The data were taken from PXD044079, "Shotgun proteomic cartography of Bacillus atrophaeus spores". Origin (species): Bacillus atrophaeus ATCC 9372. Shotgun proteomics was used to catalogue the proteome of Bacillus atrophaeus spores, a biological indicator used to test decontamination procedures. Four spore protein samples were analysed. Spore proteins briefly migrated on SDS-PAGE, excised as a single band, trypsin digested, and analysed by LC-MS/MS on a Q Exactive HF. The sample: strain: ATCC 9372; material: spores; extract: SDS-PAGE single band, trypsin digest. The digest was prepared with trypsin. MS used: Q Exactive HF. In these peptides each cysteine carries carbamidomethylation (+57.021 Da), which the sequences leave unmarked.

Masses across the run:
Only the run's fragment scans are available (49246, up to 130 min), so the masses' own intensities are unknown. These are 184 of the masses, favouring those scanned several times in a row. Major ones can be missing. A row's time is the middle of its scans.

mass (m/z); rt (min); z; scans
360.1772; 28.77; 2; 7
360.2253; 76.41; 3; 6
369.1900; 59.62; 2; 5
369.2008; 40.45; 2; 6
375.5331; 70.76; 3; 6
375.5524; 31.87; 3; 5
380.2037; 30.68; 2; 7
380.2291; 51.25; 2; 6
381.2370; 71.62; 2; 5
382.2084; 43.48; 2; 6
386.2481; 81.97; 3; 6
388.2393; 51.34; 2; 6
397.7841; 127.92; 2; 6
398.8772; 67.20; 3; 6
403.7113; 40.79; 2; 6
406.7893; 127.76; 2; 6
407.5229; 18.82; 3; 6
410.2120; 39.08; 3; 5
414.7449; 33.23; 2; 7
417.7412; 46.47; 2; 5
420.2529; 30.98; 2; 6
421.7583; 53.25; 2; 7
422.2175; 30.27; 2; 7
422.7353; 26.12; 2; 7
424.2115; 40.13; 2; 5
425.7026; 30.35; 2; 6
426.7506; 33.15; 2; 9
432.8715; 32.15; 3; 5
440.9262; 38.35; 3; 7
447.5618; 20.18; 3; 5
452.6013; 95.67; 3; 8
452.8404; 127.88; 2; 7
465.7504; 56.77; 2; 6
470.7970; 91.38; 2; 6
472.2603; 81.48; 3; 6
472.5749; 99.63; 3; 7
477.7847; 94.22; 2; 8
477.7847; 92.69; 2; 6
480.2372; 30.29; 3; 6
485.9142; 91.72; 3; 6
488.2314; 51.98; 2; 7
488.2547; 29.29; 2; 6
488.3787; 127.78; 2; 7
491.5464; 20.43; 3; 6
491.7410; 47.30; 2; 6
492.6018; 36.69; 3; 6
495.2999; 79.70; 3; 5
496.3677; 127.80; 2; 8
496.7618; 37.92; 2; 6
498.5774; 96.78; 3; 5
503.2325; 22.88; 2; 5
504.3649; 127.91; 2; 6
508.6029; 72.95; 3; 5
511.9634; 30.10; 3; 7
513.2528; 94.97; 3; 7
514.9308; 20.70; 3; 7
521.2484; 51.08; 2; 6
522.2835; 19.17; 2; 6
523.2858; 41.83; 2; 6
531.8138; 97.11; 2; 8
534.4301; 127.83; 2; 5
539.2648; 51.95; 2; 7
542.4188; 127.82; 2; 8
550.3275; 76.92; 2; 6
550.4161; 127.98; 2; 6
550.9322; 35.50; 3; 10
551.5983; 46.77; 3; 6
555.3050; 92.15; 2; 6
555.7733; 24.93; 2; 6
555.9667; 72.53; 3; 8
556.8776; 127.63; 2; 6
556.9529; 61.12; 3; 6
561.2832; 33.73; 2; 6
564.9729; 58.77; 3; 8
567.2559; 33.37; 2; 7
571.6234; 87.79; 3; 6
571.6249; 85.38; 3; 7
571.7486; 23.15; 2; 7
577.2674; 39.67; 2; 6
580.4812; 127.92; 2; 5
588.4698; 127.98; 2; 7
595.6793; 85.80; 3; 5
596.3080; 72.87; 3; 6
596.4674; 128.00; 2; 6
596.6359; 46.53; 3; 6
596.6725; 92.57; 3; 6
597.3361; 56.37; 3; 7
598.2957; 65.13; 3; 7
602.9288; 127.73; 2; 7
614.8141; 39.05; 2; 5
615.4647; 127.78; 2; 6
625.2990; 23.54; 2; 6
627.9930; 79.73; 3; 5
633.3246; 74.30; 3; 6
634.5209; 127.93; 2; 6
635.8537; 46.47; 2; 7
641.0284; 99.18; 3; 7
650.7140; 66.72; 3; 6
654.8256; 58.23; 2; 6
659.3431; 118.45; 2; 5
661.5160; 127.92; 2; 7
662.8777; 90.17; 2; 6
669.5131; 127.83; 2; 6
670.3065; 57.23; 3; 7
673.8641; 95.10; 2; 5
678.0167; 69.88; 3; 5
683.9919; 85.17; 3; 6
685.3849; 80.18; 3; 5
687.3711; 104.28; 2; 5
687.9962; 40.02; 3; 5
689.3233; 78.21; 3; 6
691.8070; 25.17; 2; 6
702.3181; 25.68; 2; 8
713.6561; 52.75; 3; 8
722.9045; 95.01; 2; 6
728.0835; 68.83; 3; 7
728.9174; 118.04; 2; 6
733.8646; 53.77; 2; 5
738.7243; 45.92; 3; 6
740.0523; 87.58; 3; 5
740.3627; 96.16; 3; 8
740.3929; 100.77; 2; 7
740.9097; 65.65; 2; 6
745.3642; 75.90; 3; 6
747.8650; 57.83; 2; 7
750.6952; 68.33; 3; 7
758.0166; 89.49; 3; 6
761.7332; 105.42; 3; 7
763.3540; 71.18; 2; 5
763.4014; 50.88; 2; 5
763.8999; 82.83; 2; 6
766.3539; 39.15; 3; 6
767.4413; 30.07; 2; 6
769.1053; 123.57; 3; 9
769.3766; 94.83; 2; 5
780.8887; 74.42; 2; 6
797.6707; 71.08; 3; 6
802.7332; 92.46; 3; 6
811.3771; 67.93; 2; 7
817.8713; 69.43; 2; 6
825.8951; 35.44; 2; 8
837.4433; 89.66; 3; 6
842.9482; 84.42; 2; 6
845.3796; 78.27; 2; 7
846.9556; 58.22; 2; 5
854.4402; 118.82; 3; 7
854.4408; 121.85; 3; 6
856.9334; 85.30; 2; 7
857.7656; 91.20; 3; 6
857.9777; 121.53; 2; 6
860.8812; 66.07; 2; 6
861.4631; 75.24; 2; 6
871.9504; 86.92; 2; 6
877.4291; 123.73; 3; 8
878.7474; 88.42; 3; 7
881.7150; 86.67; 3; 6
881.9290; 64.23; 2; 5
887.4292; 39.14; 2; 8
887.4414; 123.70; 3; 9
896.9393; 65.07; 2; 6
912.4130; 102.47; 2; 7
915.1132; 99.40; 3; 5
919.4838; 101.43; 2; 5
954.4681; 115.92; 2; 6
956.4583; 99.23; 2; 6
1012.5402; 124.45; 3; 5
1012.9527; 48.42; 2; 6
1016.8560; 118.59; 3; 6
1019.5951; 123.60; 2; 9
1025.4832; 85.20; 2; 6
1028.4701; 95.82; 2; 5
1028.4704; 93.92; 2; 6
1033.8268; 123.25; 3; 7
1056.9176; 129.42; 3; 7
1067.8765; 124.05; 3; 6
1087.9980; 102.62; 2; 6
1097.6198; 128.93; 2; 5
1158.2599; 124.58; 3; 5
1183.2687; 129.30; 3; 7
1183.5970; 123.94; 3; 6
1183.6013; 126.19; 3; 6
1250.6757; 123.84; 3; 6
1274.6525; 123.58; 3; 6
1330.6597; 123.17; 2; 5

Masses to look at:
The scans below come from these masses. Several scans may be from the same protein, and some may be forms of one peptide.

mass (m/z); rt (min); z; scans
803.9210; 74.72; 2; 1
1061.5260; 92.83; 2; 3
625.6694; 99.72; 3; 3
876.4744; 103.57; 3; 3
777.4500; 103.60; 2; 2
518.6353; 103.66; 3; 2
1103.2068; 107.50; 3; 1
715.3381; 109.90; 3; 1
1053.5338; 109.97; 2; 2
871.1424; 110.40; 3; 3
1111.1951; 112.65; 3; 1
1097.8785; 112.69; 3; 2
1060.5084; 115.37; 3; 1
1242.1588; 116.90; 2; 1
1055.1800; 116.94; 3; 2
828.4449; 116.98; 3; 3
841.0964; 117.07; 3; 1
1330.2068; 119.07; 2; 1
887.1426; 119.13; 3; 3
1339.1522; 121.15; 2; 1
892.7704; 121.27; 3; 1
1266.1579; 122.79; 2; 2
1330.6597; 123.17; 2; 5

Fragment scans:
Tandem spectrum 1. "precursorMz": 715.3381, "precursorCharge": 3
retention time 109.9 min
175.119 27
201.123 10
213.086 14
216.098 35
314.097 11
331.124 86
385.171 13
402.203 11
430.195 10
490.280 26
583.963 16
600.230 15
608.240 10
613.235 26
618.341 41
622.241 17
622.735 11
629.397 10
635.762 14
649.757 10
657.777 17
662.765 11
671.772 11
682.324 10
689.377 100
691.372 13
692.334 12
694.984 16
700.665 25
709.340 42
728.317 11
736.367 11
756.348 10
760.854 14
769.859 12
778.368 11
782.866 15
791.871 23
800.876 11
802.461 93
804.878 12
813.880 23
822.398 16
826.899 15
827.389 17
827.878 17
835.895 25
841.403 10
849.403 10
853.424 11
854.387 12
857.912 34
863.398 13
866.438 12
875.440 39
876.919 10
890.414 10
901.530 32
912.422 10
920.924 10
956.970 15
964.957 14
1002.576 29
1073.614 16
Fragment ions: 175.12 [y1] | 490.28 [y4] | 618.34 [y5] | 689.38 [y6] | 802.46 [y7] | 901.53 [y8] | 1002.58 [y9] | 1073.61 [y10] | 822.40 [y16 2+] | 857.91 [y17 2+] | 964.96 [y19 2+] | 216.10 [b2] | 331.12 [b3] | 430.20 [b4] | 813.88 [y16-NH3 2+] | 849.40 [y17-NH3 2+] | 314.10 [b3-NH3] | 709.34 [p-H2O 3+] | 201.12 [int(TV)]
Assignment: TNDVAGDGTTTATVLAQAMIR with a calcium ion in place of two protons (+37.947 Da); the site is not settled
Reliability: probable, 90%
From: Chaperonin GroEL (groEL, A0ABM5LTA9)

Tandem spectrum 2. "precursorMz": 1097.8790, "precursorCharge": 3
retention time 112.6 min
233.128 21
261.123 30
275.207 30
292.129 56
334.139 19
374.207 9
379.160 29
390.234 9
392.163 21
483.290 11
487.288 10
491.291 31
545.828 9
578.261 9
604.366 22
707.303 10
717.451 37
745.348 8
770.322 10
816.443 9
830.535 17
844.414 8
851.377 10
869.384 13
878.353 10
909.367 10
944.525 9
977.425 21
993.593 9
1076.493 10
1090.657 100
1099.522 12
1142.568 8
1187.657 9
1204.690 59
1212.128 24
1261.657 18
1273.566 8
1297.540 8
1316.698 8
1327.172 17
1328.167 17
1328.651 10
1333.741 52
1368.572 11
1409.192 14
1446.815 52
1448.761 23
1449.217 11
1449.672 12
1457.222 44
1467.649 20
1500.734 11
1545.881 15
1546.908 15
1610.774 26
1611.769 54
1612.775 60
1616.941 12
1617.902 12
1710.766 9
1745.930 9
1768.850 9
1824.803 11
Fragment ions: 275.21 [y2] | 390.23 [y3] | 604.37 [y5] | 717.45 [y6] | 830.54 [y7] | 993.59 [y8] | 1090.66 [y9] | 545.83 [y9 2+] | 1204.69 [y10] | 1333.74 [y11] | 1446.82 [y12] | 1545.88 [y13] | 1616.94 [y14] | 1212.13 [y21 2+] | 1261.66 [y22 2+] | 1327.17 [y23 2+] | 1457.22 [y25 2+] | 1500.73 [y26 2+] | 292.13 [b3] | 379.16 [b4] | 770.32 [b7] | 869.38 [b8] | 1187.66 [y10-NH3] | 1316.70 [y11-NH3] | 851.38 [b8-H2O] | 233.13 [int(PY-CO)] | 261.12 [int(PY)] | 374.21 [int(PYI)] | 392.16 [int(PYM)] | 487.29 [int(PYIL)] | 707.30 [int(PYMVTD)]
Assignment: GYASPYMVTDSDKMEAVLENPYILITDKK
Reliability: confident, 99%
From: Chaperonin GroEL (groEL, A0ABM5LTA9)

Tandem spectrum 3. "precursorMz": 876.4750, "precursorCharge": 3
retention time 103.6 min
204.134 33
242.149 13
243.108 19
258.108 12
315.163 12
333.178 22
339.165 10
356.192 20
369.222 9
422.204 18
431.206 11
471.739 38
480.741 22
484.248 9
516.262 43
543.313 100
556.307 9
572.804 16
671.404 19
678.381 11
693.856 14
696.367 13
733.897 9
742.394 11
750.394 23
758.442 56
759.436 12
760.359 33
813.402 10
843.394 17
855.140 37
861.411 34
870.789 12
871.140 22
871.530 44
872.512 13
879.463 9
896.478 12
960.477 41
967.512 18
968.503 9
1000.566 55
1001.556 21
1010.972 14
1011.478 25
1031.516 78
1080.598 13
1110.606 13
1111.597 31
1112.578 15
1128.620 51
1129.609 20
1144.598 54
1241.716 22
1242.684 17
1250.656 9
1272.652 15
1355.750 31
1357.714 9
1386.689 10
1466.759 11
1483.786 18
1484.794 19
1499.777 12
Fragment ions: 204.13 [y2] | 333.18 [y3] | 543.31 [y5] | 671.40 [y6] | 758.44 [y7] | 871.53 [y8] | 1000.57 [y9] | 1128.62 [y10] | 1241.72 [y11] | 1355.75 [y12] | 678.38 [y12 2+] | 1483.79 [y13] | 760.36 [b7] | 861.41 [b8] | 431.21 [b8 2+] | 960.48 [b9] | 480.74 [b9 2+] | 1031.52 [b10] | 516.26 [b10 2+] | 1144.60 [b11] | 572.80 [b11 2+] | 1272.65 [b12] | 1386.69 [b13] | 693.86 [b13 2+] | 1499.78 [b14] | 750.39 [b14 2+] | 315.16 [y3-H2O] | 1110.61 [y10-H2O] | 1111.60 [y10-NH3] | 556.31 [y10-NH3 2+] | 1466.76 [y13-NH3] | 733.90 [y13-NH3 2+] | 696.37 [b7-CH4SO] | 843.39 [b8-H2O] | 422.20 [b8-H2O 2+] | 896.48 [b9-CH4SO] | 471.74 [b9-H2O 2+] | 967.51 [b10-CH4SO] | 1080.60 [b11-CH4SO] | 855.14 [p-CH4SO 3+] | 870.79 [p-NH3 3+] | 242.15 [int(IQ)] | 243.11 [int(QN)] | 258.11 [int(EQ)] | 356.19 [int(IQN)] | 484.25 [int(QNLQ)] | 1484.79 [y13 13C]
Assignment: KGM(+15.99)EQAVTVAIQNLQEISKPIEGK
Reliability: confident, 99%
From: Chaperonin GroEL (groEL, A0ABM5LTA9)

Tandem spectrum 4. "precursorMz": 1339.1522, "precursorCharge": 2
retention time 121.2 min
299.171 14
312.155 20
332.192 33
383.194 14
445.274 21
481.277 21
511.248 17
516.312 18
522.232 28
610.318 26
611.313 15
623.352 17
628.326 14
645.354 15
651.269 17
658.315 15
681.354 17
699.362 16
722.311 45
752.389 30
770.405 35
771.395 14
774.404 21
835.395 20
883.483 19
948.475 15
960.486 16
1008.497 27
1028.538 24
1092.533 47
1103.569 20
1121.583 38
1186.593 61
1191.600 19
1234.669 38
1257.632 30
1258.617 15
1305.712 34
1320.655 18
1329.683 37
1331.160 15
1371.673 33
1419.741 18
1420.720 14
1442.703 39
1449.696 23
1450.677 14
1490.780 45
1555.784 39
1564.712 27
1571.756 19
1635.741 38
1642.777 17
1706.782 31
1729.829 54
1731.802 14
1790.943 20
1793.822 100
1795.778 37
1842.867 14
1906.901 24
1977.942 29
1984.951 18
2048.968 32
Fragment ions: 522.23 [y4] | 651.27 [y5] | 722.31 [y6] | 835.40 [y7] | 948.48 [y8] | 1092.53 [y10] | 1191.60 [y11] | 1320.66 [y12] | 1449.70 [y13] | 1564.71 [y14] | 1635.74 [y15] | 1706.78 [y16] | 1793.82 [y17] | 1906.90 [y18] | 1977.94 [y19] | 2048.97 [y20] | 628.33 [b6] | 699.36 [b7] | 770.41 [b8] | 883.48 [b9] | 658.32 [y6-CH4SO] | 771.40 [y7-CH4SO] | 1028.54 [y10-CH4SO] | 1571.76 [y15-CH4SO] | 1642.78 [y16-CH4SO] | 1729.83 [y17-CH4SO] | 312.16 [b3-H2O] | 383.19 [b4-H2O] | 511.25 [b5-H2O] | 610.32 [b6-H2O] | 681.35 [b7-H2O] | 752.39 [b8-H2O] | 299.17 [int(AQV)]
Assignment: ESIAQVAAISAADEEVGSLIAEAM(+15.99)ER at M+1
Reliability: probable, 90%
From: Chaperonin GroEL (groEL, A0ABM5LTA9)

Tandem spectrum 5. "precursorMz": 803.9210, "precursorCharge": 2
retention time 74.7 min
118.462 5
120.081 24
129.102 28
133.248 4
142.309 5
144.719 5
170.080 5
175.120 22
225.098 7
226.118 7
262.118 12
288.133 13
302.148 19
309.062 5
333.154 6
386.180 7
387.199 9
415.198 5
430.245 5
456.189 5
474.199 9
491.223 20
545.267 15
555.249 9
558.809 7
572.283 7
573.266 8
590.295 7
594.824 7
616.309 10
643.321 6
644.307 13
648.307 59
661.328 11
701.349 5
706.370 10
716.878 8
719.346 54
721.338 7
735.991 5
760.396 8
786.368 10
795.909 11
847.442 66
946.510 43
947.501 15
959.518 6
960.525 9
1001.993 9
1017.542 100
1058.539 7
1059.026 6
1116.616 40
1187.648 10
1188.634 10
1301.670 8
Fragment ions: 175.12 [y1] | 648.31 [y6] | 719.35 [y7] | 847.44 [y8] | 946.51 [y9] | 1017.54 [y10] | 1116.62 [y11] | 558.81 [y11 2+] | 1187.65 [y12] | 491.22 [b5] | 590.30 [b6] | 661.33 [b7] | 760.40 [b8] | 959.52 [b10] | 288.13 [b3-H2O] | 474.20 [b5-NH3] | 572.28 [b6-H2O] | 573.27 [b6-NH3] | 643.32 [b7-H2O] | 644.31 [b7-NH3] | 226.12 [int(APG)] | 262.12 [int(FN)] | 302.15 [int(PGF)] | 333.15 [int(FNA)] | 120.08 [Imm-F]
Assignment: GTFNAVAVKAPGFGDR
Reliability: confident, 99%
From: Chaperonin GroEL (groEL, A0ABM5LTA9)

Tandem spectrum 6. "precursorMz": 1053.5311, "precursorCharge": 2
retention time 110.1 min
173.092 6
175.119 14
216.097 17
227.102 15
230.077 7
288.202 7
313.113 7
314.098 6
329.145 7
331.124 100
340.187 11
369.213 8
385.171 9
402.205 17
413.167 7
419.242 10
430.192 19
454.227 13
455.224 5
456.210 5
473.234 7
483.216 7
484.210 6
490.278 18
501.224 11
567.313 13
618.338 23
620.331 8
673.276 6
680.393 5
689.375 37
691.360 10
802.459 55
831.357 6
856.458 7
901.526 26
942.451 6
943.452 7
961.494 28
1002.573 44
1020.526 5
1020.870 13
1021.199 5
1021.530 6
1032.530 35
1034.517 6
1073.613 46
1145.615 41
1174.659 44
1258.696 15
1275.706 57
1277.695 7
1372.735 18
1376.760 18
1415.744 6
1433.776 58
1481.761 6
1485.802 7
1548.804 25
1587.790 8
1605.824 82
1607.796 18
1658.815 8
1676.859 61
Against scan 1, this peptide measures about 37.94 Da lighter. Shared peaks include that scan's y1, y4, y5, y6, y7, y8, y9 and y10.
Fragment ions: 175.12 [y1] | 288.20 [y2] | 419.24 [y3] | 490.28 [y4] | 618.34 [y5] | 689.38 [y6] | 802.46 [y7] | 901.53 [y8] | 1002.57 [y9] | 1073.61 [y10] | 1174.66 [y11] | 1275.71 [y12] | 1376.76 [y13] | 1433.78 [y14] | 1548.80 [y15] | 1605.82 [y16] | 1676.86 [y17] | 216.10 [b2] | 331.12 [b3] | 430.19 [b4] | 673.28 [b7] | 313.11 [b3-H2O] | 314.10 [b3-NH3] | 413.17 [b4-NH3] | 483.22 [b5-H2O] | 173.09 [int(TA)] | 230.08 [int(ND)] | 329.15 [int(NDV)]
Assignment: TNDVAGDGTTTATVLAQAMIR
Reliability: confident, 99%
From: Chaperonin GroEL (groEL, A0ABM5LTA9)

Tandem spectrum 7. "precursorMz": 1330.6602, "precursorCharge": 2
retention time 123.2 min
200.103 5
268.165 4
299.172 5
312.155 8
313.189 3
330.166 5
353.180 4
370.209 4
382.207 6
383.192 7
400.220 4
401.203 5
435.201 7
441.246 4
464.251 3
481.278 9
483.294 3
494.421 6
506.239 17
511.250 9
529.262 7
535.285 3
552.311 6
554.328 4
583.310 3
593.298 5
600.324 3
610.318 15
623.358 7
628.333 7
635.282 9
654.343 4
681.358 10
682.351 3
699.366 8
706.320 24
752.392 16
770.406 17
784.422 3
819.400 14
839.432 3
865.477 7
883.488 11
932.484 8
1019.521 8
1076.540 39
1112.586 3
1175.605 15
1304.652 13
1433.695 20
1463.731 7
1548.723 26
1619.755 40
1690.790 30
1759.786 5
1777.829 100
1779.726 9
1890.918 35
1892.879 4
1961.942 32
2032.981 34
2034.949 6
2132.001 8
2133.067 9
Fragment ions: 435.20 [y3] | 506.24 [y4] | 635.28 [y5] | 706.32 [y6] | 819.40 [y7] | 932.48 [y8] | 1019.52 [y9] | 1076.54 [y10] | 1175.61 [y11] | 1304.65 [y12] | 1433.70 [y13] | 1548.72 [y14] | 1619.76 [y15] | 1690.79 [y16] | 1777.83 [y17] | 1890.92 [y18] | 1961.94 [y19] | 2032.98 [y20] | 330.17 [b3] | 401.20 [b4] | 529.26 [b5] | 628.33 [b6] | 699.37 [b7] | 770.41 [b8] | 883.49 [b9] | 1112.59 [b12] | 312.16 [b3-H2O] | 383.19 [b4-H2O] | 511.25 [b5-H2O] | 610.32 [b6-H2O] | 681.36 [b7-H2O] | 752.39 [b8-H2O] | 865.48 [b9-H2O] | 200.10 [int(AQ)] | 299.17 [int(AQV)] | 313.19 [int(IAQ)] | 370.21 [int(AQVA)] | 400.22 [int(SIAQ)]
Assignment: ESIAQVAAISAADEEVGSLIAEAMER
Reliability: confident, 99%
From: Chaperonin GroEL (groEL, A0ABM5LTA9)

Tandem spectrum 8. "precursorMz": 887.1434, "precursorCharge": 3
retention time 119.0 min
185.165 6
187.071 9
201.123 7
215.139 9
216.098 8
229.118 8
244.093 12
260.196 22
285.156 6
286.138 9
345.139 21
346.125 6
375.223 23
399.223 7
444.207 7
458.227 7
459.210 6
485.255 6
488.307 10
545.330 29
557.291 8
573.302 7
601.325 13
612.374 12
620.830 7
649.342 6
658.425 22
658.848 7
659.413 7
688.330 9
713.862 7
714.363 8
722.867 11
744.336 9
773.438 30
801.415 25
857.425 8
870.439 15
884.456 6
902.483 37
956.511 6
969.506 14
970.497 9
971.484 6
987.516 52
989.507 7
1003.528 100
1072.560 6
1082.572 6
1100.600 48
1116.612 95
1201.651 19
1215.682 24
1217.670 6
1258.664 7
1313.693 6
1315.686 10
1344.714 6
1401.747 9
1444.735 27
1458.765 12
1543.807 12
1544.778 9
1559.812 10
Fragment ions: 260.20 [y2] | 375.22 [y3] | 488.31 [y4] | 545.33 [y5] | 773.44 [y7] | 902.48 [y8] | 1003.53 [y9] | 1116.61 [y10] | 1215.68 [y11] | 1344.71 [y12] | 1401.75 [y13] | 1458.77 [y14] | 1559.81 [y15] | 573.30 [b5] | 688.33 [b6] | 801.42 [b7] | 987.52 [b9] | 1100.60 [b10] | 1201.65 [b11] | 601.33 [b11 2+] | 1258.66 [b12] | 1315.69 [b13] | 1444.74 [b14] | 722.87 [b14 2+] | 1543.81 [b15] | 870.44 [b8-H2O] | 969.51 [b9-H2O] | 970.50 [b9-NH3] | 485.26 [b9-H2O 2+] | 620.83 [b12-H2O 2+] | 649.34 [b13-H2O 2+] | 713.86 [b14-H2O 2+] | 714.36 [b14-NH3 2+] | 187.07 [int(GE)] | 201.12 [int(IS)] | 215.14 [int(LT)] | 216.10 [int(TGG)] | 229.12 [int(DI)] | 244.09 [int(GGE)] | 286.14 [int(GEV)] | 345.14 [int(TGGE)] | 346.13 [int(TED)] | 399.22 [int(GEVI)] | 459.21 [int(ITED)]
Assignment: KAMLEDISVLTGGEVITEDLGLDLK
Reliability: confident, 99%
From: Chaperonin GroEL (groEL, A0ABM5LTA9)

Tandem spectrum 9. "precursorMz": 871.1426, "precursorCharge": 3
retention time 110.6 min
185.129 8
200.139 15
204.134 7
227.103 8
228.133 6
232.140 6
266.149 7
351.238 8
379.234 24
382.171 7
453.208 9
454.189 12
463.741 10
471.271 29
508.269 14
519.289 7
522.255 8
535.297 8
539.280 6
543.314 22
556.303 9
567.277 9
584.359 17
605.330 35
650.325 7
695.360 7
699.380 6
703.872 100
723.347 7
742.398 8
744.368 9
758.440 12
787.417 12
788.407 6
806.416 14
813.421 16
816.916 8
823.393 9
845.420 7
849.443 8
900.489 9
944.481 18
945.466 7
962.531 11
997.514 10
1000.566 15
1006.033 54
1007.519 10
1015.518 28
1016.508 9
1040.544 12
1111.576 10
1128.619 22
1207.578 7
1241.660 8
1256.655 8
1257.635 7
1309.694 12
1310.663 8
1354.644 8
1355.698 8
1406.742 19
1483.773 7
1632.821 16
Against scan 3, this peptide measures about 16.00 Da lighter. Shared peaks include scan 3's y2, y5, y7 and y9. Shifted by that mass, divided by the ion's charge: scan 3's b7 to 744.37, b8 to 845.42, b9 to 944.48, b10 to 1015.52, b10 2+ to 508.27.
Fragment ions: 204.13 [y2] | 543.31 [y5] | 758.44 [y7] | 1000.57 [y9] | 744.37 [b7] | 845.42 [b8] | 944.48 [b9] | 1015.52 [b10] | 508.27 [b10 2+] | 1128.62 [b11] | 1256.66 [b12] | 1483.77 [b14] | 742.40 [b14 2+] | 806.42 [b15 2+] | 463.74 [b9-H2O 2+] | 997.51 [b10-H2O] | 1111.58 [b11-NH3] | 556.30 [b11-NH3 2+]
Assignment: KGMEQAVTVAIQNLQEISKPIEGK
Reliability: probable, 90%
From: Chaperonin GroEL (groEL, A0ABM5LTA9)

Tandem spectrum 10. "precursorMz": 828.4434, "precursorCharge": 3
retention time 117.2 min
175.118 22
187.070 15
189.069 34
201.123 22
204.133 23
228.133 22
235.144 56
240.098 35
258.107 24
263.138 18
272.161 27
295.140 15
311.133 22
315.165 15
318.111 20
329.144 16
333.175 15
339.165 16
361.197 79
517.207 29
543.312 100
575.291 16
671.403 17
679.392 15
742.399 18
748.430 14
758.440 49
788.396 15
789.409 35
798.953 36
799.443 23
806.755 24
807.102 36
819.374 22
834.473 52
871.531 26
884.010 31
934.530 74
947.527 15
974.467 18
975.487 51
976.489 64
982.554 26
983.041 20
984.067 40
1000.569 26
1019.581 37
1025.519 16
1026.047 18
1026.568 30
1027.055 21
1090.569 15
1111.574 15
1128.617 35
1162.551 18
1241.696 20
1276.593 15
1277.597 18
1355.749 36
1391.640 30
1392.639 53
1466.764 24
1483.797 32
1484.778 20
Against scan 9, this peptide measures about 128.10 Da lighter. The peaks in common include scan 9's y2, y5, y7 and y9.
Fragment ions: 204.13 [y2] | 333.18 [y3] | 543.31 [y5] | 272.16 [y5 2+] | 671.40 [y6] | 758.44 [y7] | 871.53 [y8] | 1000.57 [y9] | 1128.62 [y10] | 1241.70 [y11] | 1355.75 [y12] | 1483.80 [y13] | 742.40 [y13 2+] | 798.95 [y14 2+] | 834.47 [y15 2+] | 884.01 [y16 2+] | 934.53 [y17 2+] | 984.07 [y18 2+] | 1019.58 [y19 2+] | 189.07 [b2] | 318.11 [b3] | 517.21 [b5] | 315.17 [y3-H2O] | 982.55 [y9-H2O] | 1466.76 [y13-NH3] | 187.07 [int(EG)] | 201.12 [int(VT)] | 228.13 [int(NL)] | 240.10 [int(EQ-H2O)] | 258.11 [int(EQ)] | 311.13 [int(EQA-H2O)] | 329.14 [int(EQA)]
Assignment: GMEQAVTVAIQNLQEISKPIEGK
Reliability: confident, 99%
From: Chaperonin GroEL (groEL, A0ABM5LTA9)

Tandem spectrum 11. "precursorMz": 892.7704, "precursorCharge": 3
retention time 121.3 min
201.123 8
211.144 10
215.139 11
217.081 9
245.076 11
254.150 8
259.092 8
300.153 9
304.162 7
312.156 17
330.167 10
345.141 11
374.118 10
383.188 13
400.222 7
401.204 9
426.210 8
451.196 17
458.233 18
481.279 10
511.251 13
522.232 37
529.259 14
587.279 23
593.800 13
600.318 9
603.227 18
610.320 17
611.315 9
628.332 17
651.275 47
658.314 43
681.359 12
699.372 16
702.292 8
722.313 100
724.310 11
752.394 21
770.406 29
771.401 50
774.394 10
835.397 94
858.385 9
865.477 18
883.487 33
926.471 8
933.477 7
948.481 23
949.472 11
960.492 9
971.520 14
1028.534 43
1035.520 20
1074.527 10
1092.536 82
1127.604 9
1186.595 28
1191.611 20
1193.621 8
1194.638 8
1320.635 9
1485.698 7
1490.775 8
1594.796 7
Relative to scan 7, the neutral mass is about 15.98 Da heavier. Shared peaks include scan 7's b3, b4, b5, b6, b7, b8 and b9. Moved by the same mass: scan 7's y3 to 451.20, y4 to 522.23, y5 to 651.28, y6 to 722.31, y7 to 835.40.
Fragment ions: 304.16 [y2] | 451.20 [y3] | 522.23 [y4] | 651.28 [y5] | 722.31 [y6] | 835.40 [y7] | 948.48 [y8] | 1035.52 [y9] | 1092.54 [y10] | 1191.61 [y11] | 1320.64 [y12] | 1074.53 [y21 2+] | 217.08 [b2] | 330.17 [b3] | 401.20 [b4] | 529.26 [b5] | 628.33 [b6] | 699.37 [b7] | 770.41 [b8] | 883.49 [b9] | 1485.70 [b15] | 458.23 [y4-CH4SO] | 587.28 [y5-CH4SO] | 658.31 [y6-CH4SO] | 771.40 [y7-CH4SO] | 971.52 [y9-CH4SO] | 1028.53 [y10-CH4SO] | 1127.60 [y11-CH4SO] | 312.16 [b3-H2O] | 383.19 [b4-H2O] | 511.25 [b5-H2O] | 610.32 [b6-H2O] | 611.32 [b6-NH3] | 681.36 [b7-H2O] | 752.39 [b8-H2O] | 865.48 [b9-H2O] | 201.12 [int(SI)] | 245.08 [int(DE)] | 259.09 [int(EE)] | 345.14 [int(SAAD)] | 374.12 [int(DEE)] | 400.22 [int(SIAQ)]
Assignment: ESIAQVAAISAADEEVGSLIAEAM(+15.99)ER
Reliability: confident, 99%
From: Chaperonin GroEL (groEL, A0ABM5LTA9)

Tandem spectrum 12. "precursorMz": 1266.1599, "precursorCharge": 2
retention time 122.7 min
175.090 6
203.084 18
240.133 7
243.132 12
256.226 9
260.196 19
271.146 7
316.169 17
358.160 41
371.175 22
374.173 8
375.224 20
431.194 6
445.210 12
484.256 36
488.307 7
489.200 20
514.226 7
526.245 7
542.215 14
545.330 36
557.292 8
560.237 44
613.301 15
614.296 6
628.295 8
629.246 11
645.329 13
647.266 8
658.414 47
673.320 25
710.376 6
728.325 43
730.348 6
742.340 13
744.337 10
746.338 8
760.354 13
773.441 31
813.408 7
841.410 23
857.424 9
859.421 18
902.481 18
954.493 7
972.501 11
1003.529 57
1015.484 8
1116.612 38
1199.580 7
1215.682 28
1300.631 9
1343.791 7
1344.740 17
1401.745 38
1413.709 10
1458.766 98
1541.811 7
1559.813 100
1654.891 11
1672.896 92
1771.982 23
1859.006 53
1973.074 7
Against scan 8, the neutral mass is about 128.10 Da lighter. The peaks in common include scan 8's y7, y8, y9, y10, y11, y13, y14 and y15. Shifted by that mass: that scan's b5 to 445.21 (b4 here), b6 to 560.24 (b5 here), b7 to 673.32 (b6 here), b9 to 859.42 (b8 here), b10 to 972.50 (b9 here).
Fragment ions: 260.20 [y2] | 375.22 [y3] | 488.31 [y4] | 545.33 [y5] | 658.41 [y6] | 773.44 [y7] | 902.48 [y8] | 1003.53 [y9] | 1116.61 [y10] | 1215.68 [y11] | 1401.75 [y13] | 1458.77 [y14] | 1559.81 [y15] | 1672.90 [y16] | 1859.01 [y18] | 203.08 [b2] | 316.17 [b3] | 445.21 [b4] | 560.24 [b5] | 673.32 [b6] | 760.35 [b7] | 859.42 [b8] | 972.50 [b9] | 1541.81 [y15-H2O] | 1654.89 [y16-H2O] | 742.34 [b7-H2O] | 841.41 [b8-H2O] | 954.49 [b9-H2O] | 175.09 [a2] | 645.33 [a6] | 243.13 [int(LE)] | 358.16 [int(LED)] | 374.17 [int(MLE)] | 489.20 [int(MLED)]
Assignment: AMLEDISVLTGGEVITEDLGLDLK
Reliability: confident, 99%
From: Chaperonin GroEL (groEL, A0ABM5LTA9)

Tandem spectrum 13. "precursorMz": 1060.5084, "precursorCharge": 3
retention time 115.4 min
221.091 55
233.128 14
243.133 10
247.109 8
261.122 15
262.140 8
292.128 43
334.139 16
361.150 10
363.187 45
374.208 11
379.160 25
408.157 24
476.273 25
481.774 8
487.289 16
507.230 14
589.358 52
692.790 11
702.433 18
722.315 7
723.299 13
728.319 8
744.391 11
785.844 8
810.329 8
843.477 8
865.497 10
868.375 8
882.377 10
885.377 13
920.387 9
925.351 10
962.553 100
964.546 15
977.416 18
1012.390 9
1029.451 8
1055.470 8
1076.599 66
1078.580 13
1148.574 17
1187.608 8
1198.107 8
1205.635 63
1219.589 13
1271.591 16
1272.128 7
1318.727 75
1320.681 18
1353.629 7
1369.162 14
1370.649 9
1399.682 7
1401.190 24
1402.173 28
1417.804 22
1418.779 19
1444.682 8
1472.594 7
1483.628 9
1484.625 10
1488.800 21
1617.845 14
Compared with scan 2, the neutral mass is about 112.11 Da lighter. Shared peaks include that scan's b3 and b4. Moved by the same mass, divided by the ion's charge: scan 2's y25 2+ to 1401.19 (y24 2+ here), y26 2+ to 1444.68 (y25 2+ here).
Fragment ions: 262.14 [y2] | 363.19 [y3] | 476.27 [y4] | 589.36 [y5] | 702.43 [y6] | 865.50 [y7] | 962.55 [y8] | 481.77 [y8 2+] | 1076.60 [y9] | 1205.64 [y10] | 1318.73 [y11] | 1417.80 [y12] | 1617.85 [y14] | 1401.19 [y24 2+] | 1444.68 [y25 2+] | 221.09 [b2] | 292.13 [b3] | 379.16 [b4] | 885.38 [b8] | 1187.61 [y10-H2O] | 361.15 [b4-H2O] | 722.32 [b7-CH4SO] | 233.13 [int(PY-CO)] | 243.13 [int(LE)] | 247.11 [int(M(+15.99)V)] | 261.12 [int(PY)] | 374.21 [int(PYI)] | 408.16 [int(PYM(+15.99))] | 487.29 [int(PYIL)] | 507.23 [int(PYM(+15.99)V)] | 723.30 [int(PYM(+15.99)VTD)]
Assignment: GYASPYM(+15.99)VTDSDKMEAVLENPYILITDK
Reliability: probable, 90%
Runners-up: GYASPYMVTDSDKM(+15.99)EAVLENPYILITDK (unlikely, 5%)
The peaks do not settle the modification site.
From: Chaperonin GroEL (groEL, A0ABM5LTA9)

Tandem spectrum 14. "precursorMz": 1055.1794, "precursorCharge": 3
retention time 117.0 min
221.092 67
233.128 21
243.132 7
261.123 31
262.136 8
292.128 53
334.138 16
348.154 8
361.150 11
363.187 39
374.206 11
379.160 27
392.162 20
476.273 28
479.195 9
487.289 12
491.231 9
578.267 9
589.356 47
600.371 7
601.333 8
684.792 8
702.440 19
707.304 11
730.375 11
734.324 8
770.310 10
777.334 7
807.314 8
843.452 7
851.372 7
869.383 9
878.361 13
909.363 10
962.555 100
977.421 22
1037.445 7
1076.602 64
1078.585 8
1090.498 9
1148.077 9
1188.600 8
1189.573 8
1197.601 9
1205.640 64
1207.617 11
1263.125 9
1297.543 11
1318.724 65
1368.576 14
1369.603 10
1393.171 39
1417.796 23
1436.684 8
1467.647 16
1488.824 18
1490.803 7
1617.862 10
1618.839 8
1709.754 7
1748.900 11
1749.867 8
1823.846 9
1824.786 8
Against scan 13, the neutral mass is about 15.99 Da lighter. Shared peaks include that scan's y5, y6, y8, y9, y10, y11, y12 and y14. Shifted by that mass, divided by the ion's charge: that scan's b8 to 869.38, y24 2+ to 1393.17, y25 2+ to 1436.68.
Fragment ions: 262.14 [y2] | 363.19 [y3] | 476.27 [y4] | 589.36 [y5] | 702.44 [y6] | 962.56 [y8] | 1076.60 [y9] | 1205.64 [y10] | 1318.72 [y11] | 1417.80 [y12] | 1488.82 [y13] | 1617.86 [y14] | 1748.90 [y15] | 1148.08 [y20 2+] | 1197.60 [y21 2+] | 1263.13 [y22 2+] | 1393.17 [y24 2+] | 1436.68 [y25 2+] | 221.09 [b2] | 292.13 [b3] | 379.16 [b4] | 770.31 [b7] | 869.38 [b8] | 1188.60 [y10-NH3] | 361.15 [b4-H2O] | 851.37 [b8-H2O] | 233.13 [int(PY-CO)] | 243.13 [int(LE)] | 261.12 [int(PY)] | 348.15 [int(SPY)] | 374.21 [int(PYI)] | 392.16 [int(PYM)] | 479.20 [int(SPYM)] | 487.29 [int(PYIL)] | 491.23 [int(PYMV)] | 600.37 [int(PYILI)] | 707.30 [int(PYMVTD)]
Assignment: GYASPYMVTDSDKMEAVLENPYILITDK
Reliability: confident, 99%
From: Chaperonin GroEL (groEL, A0ABM5LTA9)

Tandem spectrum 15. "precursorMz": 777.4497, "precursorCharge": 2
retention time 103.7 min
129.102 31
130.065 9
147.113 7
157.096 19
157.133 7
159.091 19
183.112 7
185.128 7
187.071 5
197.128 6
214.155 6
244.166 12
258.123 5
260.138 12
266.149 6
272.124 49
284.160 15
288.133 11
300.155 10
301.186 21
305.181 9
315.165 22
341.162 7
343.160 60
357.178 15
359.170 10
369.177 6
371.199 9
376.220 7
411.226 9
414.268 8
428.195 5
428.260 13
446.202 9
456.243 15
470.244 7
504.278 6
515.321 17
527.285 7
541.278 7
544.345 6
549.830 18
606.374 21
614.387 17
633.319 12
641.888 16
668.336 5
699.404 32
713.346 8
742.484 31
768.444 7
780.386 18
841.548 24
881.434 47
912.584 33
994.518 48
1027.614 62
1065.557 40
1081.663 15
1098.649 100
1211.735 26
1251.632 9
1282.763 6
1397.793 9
Fragment ions: 147.11 [y1] | 244.17 [y2] | 301.19 [y3] | 414.27 [y4] | 515.32 [y5] | 614.39 [y6] | 742.48 [y7] | 841.55 [y8] | 912.58 [y9] | 1027.61 [y10] | 1098.65 [y11] | 549.83 [y11 2+] | 1211.74 [y12] | 606.37 [y12 2+] | 1282.76 [y13] | 641.89 [y13 2+] | 1397.79 [y14] | 699.40 [y14 2+] | 157.10 [b2] | 272.12 [b3] | 343.16 [b4] | 456.24 [b5] | 527.29 [b6] | 713.35 [b8] | 284.16 [y3-NH3] | 129.10 [a2] | 315.17 [a4] | 768.44 [p-H2O 2+] | 157.13 [int(AL-CO)] | 185.13 [int(AL)] | 187.07 [int(DA)] | 300.16 [int(DAL)] | 357.18 [int(ADAV)]
Assignment: GVDALADAVKVTLGPK
Reliability: confident, 99%
From: Chaperonin GroEL (groEL, A0ABM5LTA9)
Probable second peptide in the scan: LSTWALTFEQASAK, 2+, precursor 776.90. Ions: 305.18 [y3] | 376.22 [y4] | 504.28 [y5] | 633.32 [y6] | 780.39 [y7] | 881.43 [y8] | 994.52 [y9] | 1065.56 [y10] | 1251.63 [y11]

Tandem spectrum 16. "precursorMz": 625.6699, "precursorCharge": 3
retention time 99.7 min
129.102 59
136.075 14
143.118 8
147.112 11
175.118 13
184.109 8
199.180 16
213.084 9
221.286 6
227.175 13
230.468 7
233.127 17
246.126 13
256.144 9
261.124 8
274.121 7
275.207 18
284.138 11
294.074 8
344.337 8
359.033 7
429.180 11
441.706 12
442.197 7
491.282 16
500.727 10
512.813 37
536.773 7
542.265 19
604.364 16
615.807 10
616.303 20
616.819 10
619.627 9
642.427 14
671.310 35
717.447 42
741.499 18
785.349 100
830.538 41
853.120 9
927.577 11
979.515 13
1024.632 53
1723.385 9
Compared with scan 2, this peptide measures about 1416.63 Da lighter. Shared peaks include scan 2's y2, y5, y6 and y7.
Fragment ions: 147.11 [y1] | 275.21 [y2] | 491.28 [y4] | 604.36 [y5] | 717.45 [y6] | 830.54 [y7] | 429.18 [b4] | 542.27 [b5] | 671.31 [b6] | 785.35 [b7] | 129.10 [y1-H2O] | 199.18 [int(IL-CO)] | 227.18 [int(IL)] | 233.13 [int(PY-CO)] | 261.12 [int(PY)] | 136.08 [Imm-Y]
Assignment: M(+15.99)E(-18.01)AVLENPYILITDKK
Reliability: likely, 80%
Runners-up: M(+15.99)EAVLE(-18.01)NPYILITDKK (unlikely, 5%)
The peaks do not settle the modification site.
From: Chaperonin GroEL (groEL, A0ABM5LTA9)

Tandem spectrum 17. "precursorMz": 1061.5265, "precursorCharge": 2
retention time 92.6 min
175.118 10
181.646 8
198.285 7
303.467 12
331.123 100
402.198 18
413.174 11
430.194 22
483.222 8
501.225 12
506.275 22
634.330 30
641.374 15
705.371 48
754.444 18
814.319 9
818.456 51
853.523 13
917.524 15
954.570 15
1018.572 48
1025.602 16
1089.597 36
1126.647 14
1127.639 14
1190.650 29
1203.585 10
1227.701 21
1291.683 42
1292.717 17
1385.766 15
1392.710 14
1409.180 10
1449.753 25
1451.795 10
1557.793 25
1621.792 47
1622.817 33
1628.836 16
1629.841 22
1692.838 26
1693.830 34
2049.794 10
Against scan 6, the neutral mass is about 15.99 Da heavier. The peaks in common include that scan's b3, b4 and y1. Moved by the same mass: that scan's y4 to 506.28, y5 to 634.33, y6 to 705.37, y7 to 818.46, y8 to 917.52.
Fragment ions: 175.12 [y1] | 506.28 [y4] | 634.33 [y5] | 705.37 [y6] | 818.46 [y7] | 917.52 [y8] | 1018.57 [y9] | 1089.60 [y10] | 1190.65 [y11] | 1291.68 [y12] | 1449.75 [y14] | 1621.79 [y16] | 1692.84 [y17] | 331.12 [b3] | 430.19 [b4] | 501.23 [b5] | 641.37 [y6-CH4SO] | 853.52 [y8-CH4SO] | 954.57 [y9-CH4SO] | 1025.60 [y10-CH4SO] | 1126.65 [y11-CH4SO] | 1227.70 [y12-CH4SO] | 1385.77 [y14-CH4SO] | 413.17 [b4-NH3] | 483.22 [b5-H2O] | 814.32 [b9-NH3] | 402.20 [a4] | 1693.83 [y17 13C]
Assignment: TNDVAGDGTTTATVLAQAM(+15.99)IR
Reliability: confident, 99%
From: Chaperonin GroEL (groEL, A0ABM5LTA9)

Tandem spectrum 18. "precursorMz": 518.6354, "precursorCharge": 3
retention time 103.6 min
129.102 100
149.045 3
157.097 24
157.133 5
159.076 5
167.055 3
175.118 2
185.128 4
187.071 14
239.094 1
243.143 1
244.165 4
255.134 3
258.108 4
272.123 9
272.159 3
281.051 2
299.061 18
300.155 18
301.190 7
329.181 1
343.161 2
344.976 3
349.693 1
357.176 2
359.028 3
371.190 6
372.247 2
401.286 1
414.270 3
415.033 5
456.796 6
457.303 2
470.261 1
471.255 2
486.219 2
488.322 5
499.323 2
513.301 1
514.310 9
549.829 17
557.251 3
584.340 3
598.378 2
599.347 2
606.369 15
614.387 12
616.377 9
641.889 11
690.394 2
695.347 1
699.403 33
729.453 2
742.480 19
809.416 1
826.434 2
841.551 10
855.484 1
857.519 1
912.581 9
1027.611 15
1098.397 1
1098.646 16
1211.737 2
The same neutral mass as scan 15, at another charge and at about the same time. Shared peaks include that scan's y9, y10, y11, y11 2+, y12, y12 2+, y13 2+ and y14 2+.
Fragment ions: 244.17 [y2] | 301.19 [y3] | 414.27 [y4] | 614.39 [y6] | 742.48 [y7] | 841.55 [y8] | 912.58 [y9] | 456.80 [y9 2+] | 1027.61 [y10] | 514.31 [y10 2+] | 1098.65 [y11] | 549.83 [y11 2+] | 1211.74 [y12] | 606.37 [y12 2+] | 641.89 [y13 2+] | 699.40 [y14 2+] | 157.10 [b2] | 272.12 [b3] | 343.16 [b4] | 690.39 [y14-H2O 2+] | 129.10 [a2] | 157.13 [int(AL-CO)] | 159.08 [int(DA-CO)] | 185.13 [int(AL)] | 187.07 [int(DA)] | 258.11 [int(ADA)] | 272.16 [int(TLG)] | 300.16 [int(DAL)] | 357.18 [int(ADAV)] | 371.19 [int(DALA)]
Assignment: GVDALADAVKVTLGPK
Reliability: confident, 99%
From: Chaperonin GroEL (groEL, A0ABM5LTA9)

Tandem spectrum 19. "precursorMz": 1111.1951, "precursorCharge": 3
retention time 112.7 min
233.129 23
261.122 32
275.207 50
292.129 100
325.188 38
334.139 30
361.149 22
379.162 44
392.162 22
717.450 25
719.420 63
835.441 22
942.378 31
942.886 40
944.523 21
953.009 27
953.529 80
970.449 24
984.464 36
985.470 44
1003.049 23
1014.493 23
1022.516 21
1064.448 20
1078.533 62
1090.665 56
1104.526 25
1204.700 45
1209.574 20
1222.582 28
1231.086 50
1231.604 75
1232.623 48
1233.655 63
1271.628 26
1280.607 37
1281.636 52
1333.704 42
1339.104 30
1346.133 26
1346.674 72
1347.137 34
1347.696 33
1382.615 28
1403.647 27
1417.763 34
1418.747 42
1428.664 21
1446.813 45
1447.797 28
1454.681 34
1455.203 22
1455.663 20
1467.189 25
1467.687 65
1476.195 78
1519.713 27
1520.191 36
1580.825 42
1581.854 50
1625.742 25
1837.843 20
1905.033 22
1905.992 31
Fragment ions: 275.21 [y2] | 717.45 [y6] | 1090.67 [y9] | 1204.70 [y10] | 1446.81 [y12] | 1281.64 [y22 2+] | 1347.14 [y23 2+] | 1428.66 [y24 2+] | 292.13 [b3] | 379.16 [b4] | 970.45 [b9] | 1064.45 [b19 2+] | 361.15 [b4-H2O] | 1520.19 [b27-H2O 2+] | 392.16 [int(PYM)]
Assignment: GYASPYMVTDSDKM(+15.99)EAVLENPYILITDKK with an aluminium ion in place of three protons (+23.958 Da) (unlocalised)
Reliability: unlikely, 30%
Runners-up: GYASPYM(+15.99)VTDSDKMEAVLENPYILITDKK, carrying an aluminium ion in place of three protons (+23.958 Da) at an undetermined site (unlikely, 5%)
The peaks do not settle the modification site.
From: Chaperonin GroEL (groEL, A0ABM5LTA9), if the peptide is right

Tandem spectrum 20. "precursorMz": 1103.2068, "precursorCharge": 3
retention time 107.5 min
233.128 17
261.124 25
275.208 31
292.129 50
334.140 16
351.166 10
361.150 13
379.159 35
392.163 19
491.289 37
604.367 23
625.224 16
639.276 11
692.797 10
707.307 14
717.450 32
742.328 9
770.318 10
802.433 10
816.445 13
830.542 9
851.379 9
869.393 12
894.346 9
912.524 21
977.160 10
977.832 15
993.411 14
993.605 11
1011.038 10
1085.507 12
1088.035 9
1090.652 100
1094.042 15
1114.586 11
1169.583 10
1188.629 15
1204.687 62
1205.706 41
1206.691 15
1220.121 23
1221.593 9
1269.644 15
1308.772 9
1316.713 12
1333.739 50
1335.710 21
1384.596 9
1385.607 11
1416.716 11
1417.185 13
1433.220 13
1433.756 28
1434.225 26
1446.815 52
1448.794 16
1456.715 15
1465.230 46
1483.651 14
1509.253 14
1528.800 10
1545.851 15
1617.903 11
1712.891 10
Compared with scan 2, this peptide measures about 15.98 Da heavier. Shared peaks include that scan's y5, y6, y7, y8, y9, y10, y11 and y12. Shifted by that mass, divided by the ion's charge: scan 2's y21 2+ to 1220.12, y22 2+ to 1269.64, y25 2+ to 1465.23.
Fragment ions: 275.21 [y2] | 491.29 [y4] | 604.37 [y5] | 717.45 [y6] | 830.54 [y7] | 993.61 [y8] | 1090.65 [y9] | 1204.69 [y10] | 1333.74 [y11] | 1446.82 [y12] | 1011.04 [y17 2+] | 1169.58 [y20 2+] | 1220.12 [y21 2+] | 1269.64 [y22 2+] | 1416.72 [y24 2+] | 1465.23 [y25 2+] | 292.13 [b3] | 379.16 [b4] | 639.28 [b6] | 770.32 [b7] | 869.39 [b8] | 1316.71 [y11-NH3] | 1456.72 [y25-NH3 2+] | 361.15 [b4-H2O] | 851.38 [b8-H2O] | 351.17 [a4] | 742.33 [a7] | 233.13 [int(PY-CO)] | 261.12 [int(PY)] | 392.16 [int(PYM)] | 707.31 [int(PYMVTD)]
Assignment: GYASPYMVTDSDKM(+15.99)EAVLENPYILITDKK
Reliability: confident, 99%
From: Chaperonin GroEL (groEL, A0ABM5LTA9)

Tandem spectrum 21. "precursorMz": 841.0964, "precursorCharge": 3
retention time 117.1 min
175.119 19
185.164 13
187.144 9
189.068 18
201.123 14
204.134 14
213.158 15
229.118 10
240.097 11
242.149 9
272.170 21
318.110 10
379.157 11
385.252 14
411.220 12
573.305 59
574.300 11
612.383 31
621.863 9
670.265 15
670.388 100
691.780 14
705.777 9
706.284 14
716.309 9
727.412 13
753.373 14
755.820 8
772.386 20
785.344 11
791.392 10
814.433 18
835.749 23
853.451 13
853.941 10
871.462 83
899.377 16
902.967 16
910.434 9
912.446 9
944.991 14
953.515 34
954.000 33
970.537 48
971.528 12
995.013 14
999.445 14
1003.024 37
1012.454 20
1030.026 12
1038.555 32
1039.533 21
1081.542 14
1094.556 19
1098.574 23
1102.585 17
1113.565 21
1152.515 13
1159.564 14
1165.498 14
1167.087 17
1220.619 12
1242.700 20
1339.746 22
Fragment ions: 204.13 [y2] | 853.45 [y15 2+] | 902.97 [y16 2+] | 953.52 [y17 2+] | 1003.02 [y18 2+] | 1038.56 [y19 2+] | 1102.59 [y20 2+] | 1167.09 [y21 2+] | 189.07 [b2] | 318.11 [b3] | 1159.56 [b21 2+] | 944.99 [y17-NH3 2+] | 1030.03 [y19-NH3 2+]
Assignment: GMEQAVTVAIQNLQEISKPIEGK plus a potassium ion in place of a proton (+37.956 Da), site not determined
Reliability: possible, 40%
From: Chaperonin GroEL (groEL, A0ABM5LTA9), if the peptide is right

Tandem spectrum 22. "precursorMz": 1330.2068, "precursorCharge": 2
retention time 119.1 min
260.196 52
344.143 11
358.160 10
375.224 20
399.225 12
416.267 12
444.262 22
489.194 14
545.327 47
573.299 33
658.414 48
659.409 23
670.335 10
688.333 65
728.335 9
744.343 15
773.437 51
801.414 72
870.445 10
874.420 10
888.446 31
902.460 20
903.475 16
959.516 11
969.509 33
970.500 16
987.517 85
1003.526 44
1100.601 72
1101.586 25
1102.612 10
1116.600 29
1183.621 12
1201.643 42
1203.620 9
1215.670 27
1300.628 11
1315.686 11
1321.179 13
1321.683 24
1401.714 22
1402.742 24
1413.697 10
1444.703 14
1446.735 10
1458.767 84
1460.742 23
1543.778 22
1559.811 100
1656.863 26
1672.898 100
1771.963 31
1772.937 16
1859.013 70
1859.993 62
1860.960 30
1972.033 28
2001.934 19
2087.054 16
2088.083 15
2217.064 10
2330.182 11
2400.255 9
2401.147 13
The same neutral mass as scan 8, in a different charge state and at about the same time. Shared peaks include scan 8's y3, y5, y7, y9, y10, y11, y14 and y15.
Fragment ions: 260.20 [y2] | 375.22 [y3] | 545.33 [y5] | 658.41 [y6] | 773.44 [y7] | 1003.53 [y9] | 1116.60 [y10] | 1215.67 [y11] | 1458.77 [y14] | 1559.81 [y15] | 1672.90 [y16] | 1771.96 [y17] | 1859.01 [y18] | 444.26 [b4] | 573.30 [b5] | 688.33 [b6] | 801.41 [b7] | 888.45 [b8] | 987.52 [b9] | 1100.60 [b10] | 1201.64 [b11] | 1315.69 [b13] | 1543.78 [b15] | 1656.86 [b16] | 870.45 [b8-H2O] | 969.51 [b9-H2O] | 970.50 [b9-NH3] | 1183.62 [b11-H2O] | 416.27 [a4] | 959.52 [a9] | 1321.18 [p-H2O 2+] | 1321.68 [p-NH3 2+] | 358.16 [int(LED)] | 399.23 [int(GEVI)]
Assignment: KAMLEDISVLTGGEVITEDLGLDLK
Reliability: confident, 99%
From: Chaperonin GroEL (groEL, A0ABM5LTA9)

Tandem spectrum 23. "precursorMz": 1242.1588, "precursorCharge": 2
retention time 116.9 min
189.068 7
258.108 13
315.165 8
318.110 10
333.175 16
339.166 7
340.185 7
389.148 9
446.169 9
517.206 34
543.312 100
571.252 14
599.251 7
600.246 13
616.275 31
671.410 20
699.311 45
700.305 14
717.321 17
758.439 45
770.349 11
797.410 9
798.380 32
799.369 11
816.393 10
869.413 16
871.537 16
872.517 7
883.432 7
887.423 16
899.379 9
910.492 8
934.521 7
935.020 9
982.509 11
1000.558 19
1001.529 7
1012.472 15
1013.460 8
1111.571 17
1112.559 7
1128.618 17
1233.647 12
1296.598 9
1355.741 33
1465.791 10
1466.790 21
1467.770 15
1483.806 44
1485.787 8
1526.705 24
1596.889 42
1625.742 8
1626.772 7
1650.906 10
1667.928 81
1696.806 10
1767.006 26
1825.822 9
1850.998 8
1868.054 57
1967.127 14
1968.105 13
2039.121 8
Same neutral mass as scan 10, at another charge and at about the same time. Recurring here: scan 10's y6, y7, y8, y9, y10, y12, y13 and y17 2+.
Fragment ions: 333.18 [y3] | 543.31 [y5] | 671.41 [y6] | 758.44 [y7] | 871.54 [y8] | 1000.56 [y9] | 1128.62 [y10] | 1355.74 [y12] | 1483.81 [y13] | 1596.89 [y14] | 1667.93 [y15] | 1767.01 [y16] | 1868.05 [y17] | 934.52 [y17 2+] | 1967.13 [y18] | 189.07 [b2] | 318.11 [b3] | 446.17 [b4] | 517.21 [b5] | 616.28 [b6] | 717.32 [b7] | 816.39 [b8] | 887.42 [b9] | 315.17 [y3-H2O] | 1465.79 [y13-H2O] | 1466.79 [y13-NH3] | 1650.91 [y15-NH3] | 1851.00 [y17-NH3] | 599.25 [b6-NH3] | 699.31 [b7-H2O] | 700.31 [b7-NH3] | 798.38 [b8-H2O] | 799.37 [b8-NH3] | 869.41 [b9-H2O] | 982.51 [b10-H2O] | 1233.65 [p-NH3 2+] | 258.11 [int(EQ)] | 340.19 [int(PIE)] | 389.15 [int(MEQ)] | 935.02 [y17 2+ 13C]
Assignment: GMEQAVTVAIQNLQEISKPIEGK
Reliability: confident, 99%
From: Chaperonin GroEL (groEL, A0ABM5LTA9)

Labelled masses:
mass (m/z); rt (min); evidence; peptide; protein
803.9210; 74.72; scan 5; GTFNAVAVKAPGFGDR; groEL
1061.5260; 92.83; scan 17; TNDVAGDGTTTATVLAQAM(+15.99)IR; groEL
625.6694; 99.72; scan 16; M(+15.99)E(-18.01)AVLENPYILITDKK (site uncertain); groEL
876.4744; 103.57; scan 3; KGM(+15.99)EQAVTVAIQNLQEISKPIEGK; groEL
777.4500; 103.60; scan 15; GVDALADAVKVTLGPK; groEL
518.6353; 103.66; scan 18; GVDALADAVKVTLGPK; groEL
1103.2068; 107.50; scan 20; GYASPYMVTDSDKM(+15.99)EAVLENPYILITDKK; groEL
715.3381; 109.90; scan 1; TNDVAGDGTTTATVLAQAMIR with a calcium ion in place of two protons (+37.947 Da) (unlocalised); groEL
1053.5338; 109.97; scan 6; TNDVAGDGTTTATVLAQAMIR; groEL
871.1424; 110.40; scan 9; KGMEQAVTVAIQNLQEISKPIEGK; groEL
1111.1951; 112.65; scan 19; GYASPYMVTDSDKM(+15.99)EAVLENPYILITDKK and an aluminium ion in place of three protons (+23.958 Da), position not fixed by the fragments (only a guess); groEL, if the peptide is right
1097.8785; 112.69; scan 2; GYASPYMVTDSDKMEAVLENPYILITDKK; groEL
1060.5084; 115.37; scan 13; GYASPYM(+15.99)VTDSDKMEAVLENPYILITDK (site uncertain); groEL
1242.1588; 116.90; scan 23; GMEQAVTVAIQNLQEISKPIEGK; groEL
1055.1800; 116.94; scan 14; GYASPYMVTDSDKMEAVLENPYILITDK; groEL
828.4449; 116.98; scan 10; GMEQAVTVAIQNLQEISKPIEGK; groEL
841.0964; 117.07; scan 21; GMEQAVTVAIQNLQEISKPIEGK and a potassium ion in place of a proton (+37.956 Da), position not fixed by the fragments (only a guess); groEL, if the peptide is right
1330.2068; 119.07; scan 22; KAMLEDISVLTGGEVITEDLGLDLK; groEL
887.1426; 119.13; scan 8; KAMLEDISVLTGGEVITEDLGLDLK; groEL
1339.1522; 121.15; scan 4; ESIAQVAAISAADEEVGSLIAEAM(+15.99)ER at M+1; groEL
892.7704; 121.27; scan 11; ESIAQVAAISAADEEVGSLIAEAM(+15.99)ER; groEL
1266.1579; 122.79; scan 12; AMLEDISVLTGGEVITEDLGLDLK; groEL
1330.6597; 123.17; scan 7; ESIAQVAAISAADEEVGSLIAEAMER; groEL

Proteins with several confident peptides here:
- Scans 1, 2, 3, 4, 5, 6, 7, 8, 9, 10, 11, 12, 13, 14, 15, 16, 17, 18, 20, 22 and 23: 11 peptides of Chaperonin GroEL (groEL, A0ABM5LTA9). These scans cover residues 18-33, 80-100, 117-166, 196-224, 267-282 and 284-308 of its 544 residues. Scans 19 and 21 may belong here too.